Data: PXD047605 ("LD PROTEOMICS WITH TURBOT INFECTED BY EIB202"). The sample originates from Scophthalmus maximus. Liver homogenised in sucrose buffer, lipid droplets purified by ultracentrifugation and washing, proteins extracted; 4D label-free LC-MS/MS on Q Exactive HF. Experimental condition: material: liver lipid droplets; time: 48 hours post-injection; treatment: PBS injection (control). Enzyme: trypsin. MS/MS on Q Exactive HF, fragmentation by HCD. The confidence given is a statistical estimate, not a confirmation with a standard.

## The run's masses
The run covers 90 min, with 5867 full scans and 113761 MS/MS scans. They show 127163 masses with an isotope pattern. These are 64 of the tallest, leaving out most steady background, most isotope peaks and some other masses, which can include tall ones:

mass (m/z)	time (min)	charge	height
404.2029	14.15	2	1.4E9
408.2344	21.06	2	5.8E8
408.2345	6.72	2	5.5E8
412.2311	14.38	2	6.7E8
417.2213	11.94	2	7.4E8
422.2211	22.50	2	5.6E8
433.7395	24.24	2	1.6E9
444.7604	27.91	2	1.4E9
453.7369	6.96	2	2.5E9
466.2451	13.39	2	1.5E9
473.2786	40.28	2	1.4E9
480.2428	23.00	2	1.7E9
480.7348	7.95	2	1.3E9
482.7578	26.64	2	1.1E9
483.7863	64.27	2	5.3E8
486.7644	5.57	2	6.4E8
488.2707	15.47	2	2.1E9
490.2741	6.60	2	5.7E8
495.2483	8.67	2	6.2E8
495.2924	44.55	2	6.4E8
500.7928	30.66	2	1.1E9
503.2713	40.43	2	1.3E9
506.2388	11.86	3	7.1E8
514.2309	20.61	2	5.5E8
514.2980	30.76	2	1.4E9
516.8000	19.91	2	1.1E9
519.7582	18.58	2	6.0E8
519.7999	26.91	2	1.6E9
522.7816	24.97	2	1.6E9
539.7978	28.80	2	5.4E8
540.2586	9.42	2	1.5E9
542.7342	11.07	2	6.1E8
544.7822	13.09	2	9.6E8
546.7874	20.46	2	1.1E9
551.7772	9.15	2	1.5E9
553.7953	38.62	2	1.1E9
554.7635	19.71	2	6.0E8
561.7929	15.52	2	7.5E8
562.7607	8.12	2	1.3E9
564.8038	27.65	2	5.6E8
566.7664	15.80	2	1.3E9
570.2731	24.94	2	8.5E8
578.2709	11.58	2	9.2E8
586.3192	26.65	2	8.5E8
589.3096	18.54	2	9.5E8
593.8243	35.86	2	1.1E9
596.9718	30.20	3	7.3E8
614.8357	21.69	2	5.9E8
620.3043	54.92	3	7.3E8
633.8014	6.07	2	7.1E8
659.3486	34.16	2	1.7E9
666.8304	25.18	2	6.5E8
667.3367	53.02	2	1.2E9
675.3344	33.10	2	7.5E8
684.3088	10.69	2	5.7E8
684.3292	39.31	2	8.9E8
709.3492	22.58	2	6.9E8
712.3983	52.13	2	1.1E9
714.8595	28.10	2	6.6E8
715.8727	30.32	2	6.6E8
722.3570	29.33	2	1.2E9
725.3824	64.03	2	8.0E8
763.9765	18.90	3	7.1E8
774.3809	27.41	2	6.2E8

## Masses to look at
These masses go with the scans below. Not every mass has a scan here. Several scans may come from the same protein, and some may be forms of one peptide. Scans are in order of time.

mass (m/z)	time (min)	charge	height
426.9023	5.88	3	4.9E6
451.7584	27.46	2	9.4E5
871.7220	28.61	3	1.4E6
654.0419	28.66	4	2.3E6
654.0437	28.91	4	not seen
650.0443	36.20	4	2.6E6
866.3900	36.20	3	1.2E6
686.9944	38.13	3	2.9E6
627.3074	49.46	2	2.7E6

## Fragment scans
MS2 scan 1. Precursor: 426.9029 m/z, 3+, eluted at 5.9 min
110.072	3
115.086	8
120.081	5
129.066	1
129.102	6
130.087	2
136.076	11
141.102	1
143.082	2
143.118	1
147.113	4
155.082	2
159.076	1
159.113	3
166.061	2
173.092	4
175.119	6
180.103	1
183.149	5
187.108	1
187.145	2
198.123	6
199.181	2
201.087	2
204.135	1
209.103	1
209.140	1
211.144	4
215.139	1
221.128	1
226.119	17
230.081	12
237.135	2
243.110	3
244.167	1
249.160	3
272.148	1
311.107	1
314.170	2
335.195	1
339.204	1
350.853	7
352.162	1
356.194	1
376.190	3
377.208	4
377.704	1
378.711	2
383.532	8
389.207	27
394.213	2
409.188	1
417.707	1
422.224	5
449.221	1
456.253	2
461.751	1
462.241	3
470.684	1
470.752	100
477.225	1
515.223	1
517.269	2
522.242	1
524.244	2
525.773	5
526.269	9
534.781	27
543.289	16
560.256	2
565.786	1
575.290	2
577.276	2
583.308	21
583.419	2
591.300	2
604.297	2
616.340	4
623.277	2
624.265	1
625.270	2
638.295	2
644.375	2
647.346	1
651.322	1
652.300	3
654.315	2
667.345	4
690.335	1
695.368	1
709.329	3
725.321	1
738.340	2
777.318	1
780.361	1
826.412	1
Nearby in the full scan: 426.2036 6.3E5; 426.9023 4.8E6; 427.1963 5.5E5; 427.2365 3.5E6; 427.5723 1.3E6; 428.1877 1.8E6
Sequence: LPQPSSGRPSPR (confidence 99%)
Source protein: NADH dehydrogenase [ubiquinone] flavoprotein 3, mitochondrial (ndufv3, A0A8D3B5I3)
Identified fragments: y1 (175.119); y3++ (180.103); a2 (183.149); internal-PQ-CO (198.123); b2 (211.144); internal-PQ (226.119); y9+++ (314.170); y6++ (335.195); b3 (339.204); y7++ (378.711); y11+++ (389.207); y8++ (422.224); y4 (456.253); y9-H2O++ (461.751); y9-NH3++ (462.241); y9++ (470.752); y10-H2O++ (525.773); y10-NH3++ (526.269); y10++ (534.781); y11++ (583.308); b7 (667.345); y8-NH3 (826.412)

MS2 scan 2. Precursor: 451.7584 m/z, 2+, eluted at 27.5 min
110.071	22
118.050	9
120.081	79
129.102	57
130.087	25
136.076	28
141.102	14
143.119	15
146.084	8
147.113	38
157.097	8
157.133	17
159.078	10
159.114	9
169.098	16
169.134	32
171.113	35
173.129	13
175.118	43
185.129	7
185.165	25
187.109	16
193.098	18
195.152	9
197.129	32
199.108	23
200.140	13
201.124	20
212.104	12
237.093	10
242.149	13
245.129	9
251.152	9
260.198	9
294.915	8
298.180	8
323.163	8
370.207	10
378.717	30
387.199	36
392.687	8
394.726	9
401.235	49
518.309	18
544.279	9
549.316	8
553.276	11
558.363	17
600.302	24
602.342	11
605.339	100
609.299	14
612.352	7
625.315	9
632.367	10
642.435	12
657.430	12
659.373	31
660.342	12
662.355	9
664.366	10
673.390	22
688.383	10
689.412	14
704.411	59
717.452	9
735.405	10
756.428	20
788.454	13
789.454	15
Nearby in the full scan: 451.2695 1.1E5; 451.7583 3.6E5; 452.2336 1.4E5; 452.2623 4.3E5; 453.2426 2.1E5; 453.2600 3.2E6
Sequence: TPVSFPVR (confidence 75%) or none of these (confidence 25%)
Source protein: NADH dehydrogenase [ubiquinone] flavoprotein 3, mitochondrial (ndufv3, A0A8D3B5I3), if the peptide is right
Identified fragments: imm. F (120.081); a2 (171.113); y1 (175.118); b2 (199.108); b3 (298.180); y7++ (401.235); y4 (518.309); y5 (605.339); y6 (704.411)

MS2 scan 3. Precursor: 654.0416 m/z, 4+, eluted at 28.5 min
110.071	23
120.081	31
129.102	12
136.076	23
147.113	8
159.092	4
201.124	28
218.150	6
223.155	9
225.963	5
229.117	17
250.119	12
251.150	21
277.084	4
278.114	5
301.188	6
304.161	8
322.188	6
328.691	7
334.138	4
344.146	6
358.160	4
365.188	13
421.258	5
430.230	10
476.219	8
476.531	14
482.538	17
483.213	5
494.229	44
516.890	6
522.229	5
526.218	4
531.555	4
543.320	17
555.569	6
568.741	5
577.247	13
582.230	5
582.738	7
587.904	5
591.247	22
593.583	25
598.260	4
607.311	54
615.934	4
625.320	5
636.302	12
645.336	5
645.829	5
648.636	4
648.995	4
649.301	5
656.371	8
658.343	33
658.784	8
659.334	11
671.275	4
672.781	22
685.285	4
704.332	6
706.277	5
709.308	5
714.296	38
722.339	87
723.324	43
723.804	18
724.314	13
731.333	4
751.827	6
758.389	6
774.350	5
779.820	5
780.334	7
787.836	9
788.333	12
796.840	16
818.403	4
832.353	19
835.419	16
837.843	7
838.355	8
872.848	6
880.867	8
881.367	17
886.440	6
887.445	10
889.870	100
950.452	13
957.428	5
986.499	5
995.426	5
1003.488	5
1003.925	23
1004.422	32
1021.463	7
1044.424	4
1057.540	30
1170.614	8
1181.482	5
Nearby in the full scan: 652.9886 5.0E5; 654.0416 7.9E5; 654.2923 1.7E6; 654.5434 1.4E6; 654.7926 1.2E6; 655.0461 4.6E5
Sequence: NYQHHNYSHYTFADLDLEM[Oxidation]AK (confidence 99%)
Source protein: NADH dehydrogenase [ubiquinone] flavoprotein 3, mitochondrial (ndufv3, A0A8D3B5I3)
Identified fragments: imm. H (110.071); imm. F (120.081); y1-H2O (129.102); imm. Y (136.076); y1 (147.113); y2-NH3 (201.124); y2 (218.150); internal-DL (229.117); a2 (250.119); internal-EM[Oxidation] (277.084); b2 (278.114); y3-CH4SO (301.188); y5++ (304.161); internal-FAD (334.138); internal-DLD (344.146); internal-DLE (358.160); y3 (365.188); y4-CH4SO (430.230); y4-H2O (476.219); b11+++ (482.538); y4 (494.229); b12+++ (531.555); b9-NH3++ (582.738); b9++ (591.247); b14+++ (593.583); y5 (607.311); y6-CH4SO (658.343); b10++ (672.781); y6-H2O (704.332); b11-H2O++ (714.296); y6 (722.339); b12-H2O++ (787.836); b12-NH3++ (788.333); b12++ (796.840); y7-NH3 (818.403); b13++ (832.353); y7 (835.419); b14-H2O++ (880.867); b14-NH3++ (881.367); b14++ (889.870); y8 (950.452); y9-H2O (1003.488); b16++ (1003.925); b16++ isotope (1004.422); b8 (1044.424); b9 (1181.482)
Looks chimeric with: HLAVEWGPSGVR/2 at m/z 654.35, with b2 (251.150); b3 (322.188); b4 (421.258); y7 (758.389); y9 (986.499); y10 (1057.540)

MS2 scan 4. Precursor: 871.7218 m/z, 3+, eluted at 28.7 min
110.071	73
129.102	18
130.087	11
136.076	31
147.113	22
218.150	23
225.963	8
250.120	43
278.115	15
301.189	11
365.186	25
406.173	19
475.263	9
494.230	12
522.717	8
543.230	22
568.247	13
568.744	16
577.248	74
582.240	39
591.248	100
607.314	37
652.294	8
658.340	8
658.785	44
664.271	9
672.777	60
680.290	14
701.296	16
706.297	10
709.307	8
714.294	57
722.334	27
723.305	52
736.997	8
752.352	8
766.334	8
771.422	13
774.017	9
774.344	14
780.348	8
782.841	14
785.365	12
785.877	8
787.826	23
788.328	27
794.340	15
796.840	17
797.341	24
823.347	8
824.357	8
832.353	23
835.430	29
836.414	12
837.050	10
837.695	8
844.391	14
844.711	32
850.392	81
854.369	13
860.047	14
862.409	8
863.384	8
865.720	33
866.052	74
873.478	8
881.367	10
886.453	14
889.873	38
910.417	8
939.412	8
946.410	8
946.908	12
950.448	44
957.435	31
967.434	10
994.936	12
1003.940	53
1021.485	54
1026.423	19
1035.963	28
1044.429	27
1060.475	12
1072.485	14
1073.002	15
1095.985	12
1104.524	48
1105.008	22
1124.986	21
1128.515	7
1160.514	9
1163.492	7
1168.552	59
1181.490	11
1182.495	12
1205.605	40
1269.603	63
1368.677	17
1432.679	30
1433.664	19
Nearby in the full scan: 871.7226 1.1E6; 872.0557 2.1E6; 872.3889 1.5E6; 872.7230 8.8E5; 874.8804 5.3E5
Same neutral mass as scan 3, at another charge and at about the same time. The peaks in common include that scan's y1, y2, y3, y4, y5, y6, y7 and y8.
Sequence: NYQHHNYSHYTFADLDLEM[Oxidation]AK (confidence 99%)
Source protein: NADH dehydrogenase [ubiquinone] flavoprotein 3, mitochondrial (ndufv3, A0A8D3B5I3)
Identified fragments: imm. H (110.071); y1-H2O (129.102); y1-NH3 (130.087); imm. Y (136.076); y1 (147.113); y2 (218.150); a2 (250.120); b2 (278.115); y3-CH4SO (301.189); y3 (365.186); b3 (406.173); y4 (494.230); b8++ (522.717); b4 (543.230); b9-H2O++ (582.240); b9++ (591.248); y5 (607.314); a5 (652.294); y6-CH4SO (658.340); b10-NH3++ (664.271); b10++ (672.777); b5 (680.290); b11-H2O++ (714.294); y6 (722.334); b11++ (723.305); a6 (766.334); y7-CH4SO (771.422); y13++ (785.365); b12-H2O++ (787.826); b12-NH3++ (788.328); b6 (794.340); b12++ (796.840); b12++ isotope (797.341); b13-H2O++ (823.347); b13++ (832.353); y7 (835.430); precursor-CH4SO+++ (850.392); precursor-H2O+++ (865.720); precursor-NH3+++ (866.052); b14-NH3++ (881.367); y8-CH4SO (886.453); b14++ (889.873); y15++ (910.417); b15++ (946.410); b15++ isotope (946.908); y8 (950.448); y16++ (967.434); b16-H2O++ (994.936); b16++ (1003.940); y9 (1021.485); b8-H2O (1026.423); y17++ (1035.963); b8 (1044.429); b17++ (1060.475); y18-NH3++ (1095.985); b18++ (1124.986); b9-H2O (1163.492); y10 (1168.552); b9 (1181.490); b9 isotope (1182.495); y11-CH4SO (1205.605); y11 (1269.603); y12-CH4SO (1368.677); y12 (1432.679)

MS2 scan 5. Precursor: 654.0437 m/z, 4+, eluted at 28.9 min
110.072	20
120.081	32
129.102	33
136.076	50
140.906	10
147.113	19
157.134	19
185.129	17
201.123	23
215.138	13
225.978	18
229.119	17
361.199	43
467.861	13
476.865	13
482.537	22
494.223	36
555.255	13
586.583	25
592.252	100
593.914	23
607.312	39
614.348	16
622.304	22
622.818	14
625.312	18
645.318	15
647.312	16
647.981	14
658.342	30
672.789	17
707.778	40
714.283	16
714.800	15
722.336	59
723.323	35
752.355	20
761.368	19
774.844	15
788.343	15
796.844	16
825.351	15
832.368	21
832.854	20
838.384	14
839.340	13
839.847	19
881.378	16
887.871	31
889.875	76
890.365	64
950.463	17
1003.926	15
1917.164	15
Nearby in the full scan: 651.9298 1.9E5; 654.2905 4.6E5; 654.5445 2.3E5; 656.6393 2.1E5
Same neutral mass as scan 4, at another charge and at about the same time. Shared peaks include that scan's b13++, b14++, b16++, y1, y4, y5, y6 and y8.
Sequence: NYQHHNYSHYTFADLDLEM[Oxidation]AK (confidence 90%)
Source protein: NADH dehydrogenase [ubiquinone] flavoprotein 3, mitochondrial (ndufv3, A0A8D3B5I3)
Identified fragments: imm. H (110.072); imm. F (120.081); y1-H2O (129.102); imm. Y (136.076); y1 (147.113); y2-NH3 (201.123); b11+++ (482.537); y4 (494.223); y5 (607.312); y6-CH4SO (658.342); b10++ (672.789); b11-NH3++ (714.800); y6 (722.336); b12++ (796.844); b13++ (832.368); b14++ (889.875); y8 (950.463); b16++ (1003.926)

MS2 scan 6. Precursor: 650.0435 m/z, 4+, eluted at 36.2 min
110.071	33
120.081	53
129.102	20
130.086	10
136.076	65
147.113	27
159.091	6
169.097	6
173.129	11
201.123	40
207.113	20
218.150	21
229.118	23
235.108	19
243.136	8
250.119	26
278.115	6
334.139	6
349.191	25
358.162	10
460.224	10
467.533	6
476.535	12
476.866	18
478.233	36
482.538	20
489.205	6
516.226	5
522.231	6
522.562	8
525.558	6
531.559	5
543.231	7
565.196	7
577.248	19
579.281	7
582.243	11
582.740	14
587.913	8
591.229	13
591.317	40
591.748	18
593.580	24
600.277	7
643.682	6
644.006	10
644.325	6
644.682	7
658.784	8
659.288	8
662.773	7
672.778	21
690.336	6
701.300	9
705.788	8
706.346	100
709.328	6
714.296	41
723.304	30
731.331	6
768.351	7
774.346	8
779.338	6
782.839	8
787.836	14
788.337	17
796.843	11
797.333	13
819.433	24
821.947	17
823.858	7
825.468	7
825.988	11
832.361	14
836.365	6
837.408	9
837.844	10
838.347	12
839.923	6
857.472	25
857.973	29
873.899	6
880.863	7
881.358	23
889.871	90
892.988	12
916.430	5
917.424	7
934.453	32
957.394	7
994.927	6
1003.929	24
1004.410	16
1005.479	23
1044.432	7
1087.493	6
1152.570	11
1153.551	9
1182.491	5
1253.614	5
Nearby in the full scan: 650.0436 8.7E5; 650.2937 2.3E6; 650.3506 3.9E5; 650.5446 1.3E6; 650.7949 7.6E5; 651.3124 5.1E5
Against scan 3, this peptide measures about 15.99 Da lighter. Shared peaks include scan 3's b12++, b12+++, b13++, b14++, b14+++, b16++, y1 and y2. Shifted by that mass: scan 3's y3 to 349.191, y4 to 478.233, y5 to 591.317, y6 to 706.346, y7 to 819.433.
Sequence: NYQHHNYSHYTFADLDLEMAK (confidence 99%)
Source protein: NADH dehydrogenase [ubiquinone] flavoprotein 3, mitochondrial (ndufv3, A0A8D3B5I3)
Identified fragments: imm. H (110.071); imm. F (120.081); y1-H2O (129.102); y1-NH3 (130.086); imm. Y (136.076); y1 (147.113); y2-NH3 (201.123); y2 (218.150); internal-DL (229.118); internal-LE (243.136); a2 (250.119); b2 (278.115); internal-FAD (334.139); y3 (349.191); internal-DLE (358.162); y4-H2O (460.224); y4 (478.233); b11+++ (482.538); internal-DLEM (489.205); b12+++ (531.559); b4 (543.231); b9-H2O++ (582.243); b9-NH3++ (582.740); y5 (591.317); b14+++ (593.580); b10++ (672.778); y6 (706.346); b11-H2O++ (714.296); b11++ (723.304); y18+++ (731.331); y13-H2O++ (768.351); b12-H2O++ (787.836); b12-NH3++ (788.337); b12++ (796.843); y7 (819.433); b13-NH3++ (823.858); b13++ (832.361); b14-H2O++ (880.863); b14-NH3++ (881.358); b14++ (889.871); y8-H2O (916.430); y8-NH3 (917.424); y8 (934.453); b7 (957.394); b16-H2O++ (994.927); b16++ (1003.929); y9 (1005.479); b8 (1044.432); y18-H2O++ (1087.493); y10 (1152.570); y11 (1253.614)

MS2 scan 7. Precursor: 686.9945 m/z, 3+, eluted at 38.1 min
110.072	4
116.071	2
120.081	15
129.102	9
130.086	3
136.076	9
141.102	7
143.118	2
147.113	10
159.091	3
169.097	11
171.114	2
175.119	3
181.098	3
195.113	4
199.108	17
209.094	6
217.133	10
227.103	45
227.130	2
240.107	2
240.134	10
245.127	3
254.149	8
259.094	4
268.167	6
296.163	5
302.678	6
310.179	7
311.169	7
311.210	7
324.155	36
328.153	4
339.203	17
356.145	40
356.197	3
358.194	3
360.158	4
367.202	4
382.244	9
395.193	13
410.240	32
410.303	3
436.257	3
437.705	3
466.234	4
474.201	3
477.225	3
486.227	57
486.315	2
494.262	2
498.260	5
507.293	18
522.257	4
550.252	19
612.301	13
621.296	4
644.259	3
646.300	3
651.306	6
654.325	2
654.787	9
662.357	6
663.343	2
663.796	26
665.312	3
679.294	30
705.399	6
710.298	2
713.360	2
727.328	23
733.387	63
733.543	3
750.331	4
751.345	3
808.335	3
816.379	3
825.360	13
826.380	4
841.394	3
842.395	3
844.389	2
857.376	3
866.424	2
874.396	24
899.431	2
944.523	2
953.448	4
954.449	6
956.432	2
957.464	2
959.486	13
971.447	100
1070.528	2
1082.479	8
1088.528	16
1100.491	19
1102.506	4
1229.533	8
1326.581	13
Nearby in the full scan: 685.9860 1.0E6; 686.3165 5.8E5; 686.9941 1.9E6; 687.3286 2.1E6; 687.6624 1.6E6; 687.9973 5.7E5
Sequence: APAVAPPEPEEPFDNSTYK (confidence 98%)
Source protein: NADH dehydrogenase [ubiquinone] flavoprotein 3, mitochondrial (ndufv3, A0A8D3B5I3)
Identified fragments: imm. F (120.081); y1-H2O (129.102); y1-NH3 (130.086); imm. Y (136.076); a2 (141.102); internal-AV-CO (143.118); y1 (147.113); b2 (169.097); internal-AV (171.114); internal-PP (195.113); internal-PE-CO (199.108); internal-PE-H2O (209.094); internal-PF-CO (217.133); internal-PE (227.103); b3 (240.134); internal-PF (245.127); internal-EE (259.094); internal-PAV (268.167); y2 (310.179); a4 (311.210); internal-PPE (324.155); b4 (339.203); internal-EPE (356.145); internal-PFD (360.158); a5 (382.244); internal-APPE (395.193); b5 (410.240); internal-PAVAP (436.257); y7++ (437.705); internal-PFDN (474.201); y8-H2O++ (477.225); y8++ (486.227); y4 (498.260); b6 (507.293); internal-PPEPE (550.252); y5 (612.301); y11-H2O++ (654.787); y11++ (663.796); internal-PPEPEE (679.294); y6-NH3 (710.298); y6 (727.328); b8 (733.387); y7-NH3 (857.376); y7 (874.396); b10 (959.486); y8 (971.447); y9-H2O (1082.479); b11 (1088.528); y9 (1100.491); y10 (1229.533); y11 (1326.581)

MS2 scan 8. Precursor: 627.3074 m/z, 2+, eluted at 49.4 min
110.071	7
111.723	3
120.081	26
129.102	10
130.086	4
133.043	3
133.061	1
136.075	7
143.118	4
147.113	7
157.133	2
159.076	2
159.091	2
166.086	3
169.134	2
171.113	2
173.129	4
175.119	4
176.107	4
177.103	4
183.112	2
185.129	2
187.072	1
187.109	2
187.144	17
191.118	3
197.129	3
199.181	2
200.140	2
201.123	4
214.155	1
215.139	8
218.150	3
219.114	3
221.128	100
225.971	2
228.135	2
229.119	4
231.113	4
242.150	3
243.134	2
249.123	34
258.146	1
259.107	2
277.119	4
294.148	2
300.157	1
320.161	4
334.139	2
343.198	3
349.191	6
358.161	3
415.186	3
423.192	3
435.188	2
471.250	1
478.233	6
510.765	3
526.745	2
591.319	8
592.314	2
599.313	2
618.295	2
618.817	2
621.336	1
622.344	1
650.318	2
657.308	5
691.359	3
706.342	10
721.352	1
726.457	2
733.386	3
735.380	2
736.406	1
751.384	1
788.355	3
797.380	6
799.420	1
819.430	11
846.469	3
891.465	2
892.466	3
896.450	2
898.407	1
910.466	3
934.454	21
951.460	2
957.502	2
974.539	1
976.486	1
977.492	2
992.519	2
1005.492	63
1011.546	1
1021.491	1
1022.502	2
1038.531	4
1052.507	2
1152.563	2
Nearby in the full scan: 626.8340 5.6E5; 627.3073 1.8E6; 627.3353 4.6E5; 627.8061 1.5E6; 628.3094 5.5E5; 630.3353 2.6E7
Relative to scan 6, the neutral mass is about 1343.54 Da lighter. Shared peaks include scan 6's y3, y4, y5, y6, y7, y8, y9 and y10.
Sequence: TFADLDLEMAK (confidence 99%)
Source protein: NADH dehydrogenase [ubiquinone] flavoprotein 3, mitochondrial (ndufv3, A0A8D3B5I3)
Identified fragments: imm. F (120.081); y1-H2O (129.102); y1-NH3 (130.086); y1 (147.113); internal-AD-CO (159.076); internal-AD (187.072); internal-FA-CO (191.118); y2-H2O (200.140); y2-NH3 (201.123); internal-LE-CO (215.139); y2 (218.150); internal-FA (219.114); a2 (221.128); internal-DL (229.119); b2-H2O (231.113); internal-LE (243.134); b2 (249.123); internal-ADL (300.157); b3 (320.161); internal-FAD (334.139); y3 (349.191); internal-DLE (358.161); internal-ADLD (415.186); b4 (435.188); y4 (478.233); y5 (591.319); y6 (706.342); y7 (819.430); y8 (934.454); y9 (1005.492); y10 (1152.563)

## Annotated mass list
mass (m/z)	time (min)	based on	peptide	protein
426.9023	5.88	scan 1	LPQPSSGRPSPR	ndufv3
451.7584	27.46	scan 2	TPVSFPVR (uncertain)	ndufv3, if the peptide is right
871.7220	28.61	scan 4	NYQHHNYSHYTFADLDLEM[Oxidation]AK	ndufv3
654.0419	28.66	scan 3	NYQHHNYSHYTFADLDLEM[Oxidation]AK	ndufv3
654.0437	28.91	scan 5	NYQHHNYSHYTFADLDLEM[Oxidation]AK	ndufv3
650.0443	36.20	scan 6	NYQHHNYSHYTFADLDLEMAK	ndufv3
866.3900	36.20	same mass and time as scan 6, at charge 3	NYQHHNYSHYTFADLDLEMAK	ndufv3
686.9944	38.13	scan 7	APAVAPPEPEEPFDNSTYK	ndufv3
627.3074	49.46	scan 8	TFADLDLEMAK	ndufv3

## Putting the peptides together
- Scans 1, 3, 4, 5, 6, 7 and 8: 4 peptides of NADH dehydrogenase [ubiquinone] flavoprotein 3, mitochondrial (ndufv3, A0A8D3B5I3). These scans cover residues 529-568 and 571-582 of its 583 residues. Scan 2 may belong here too.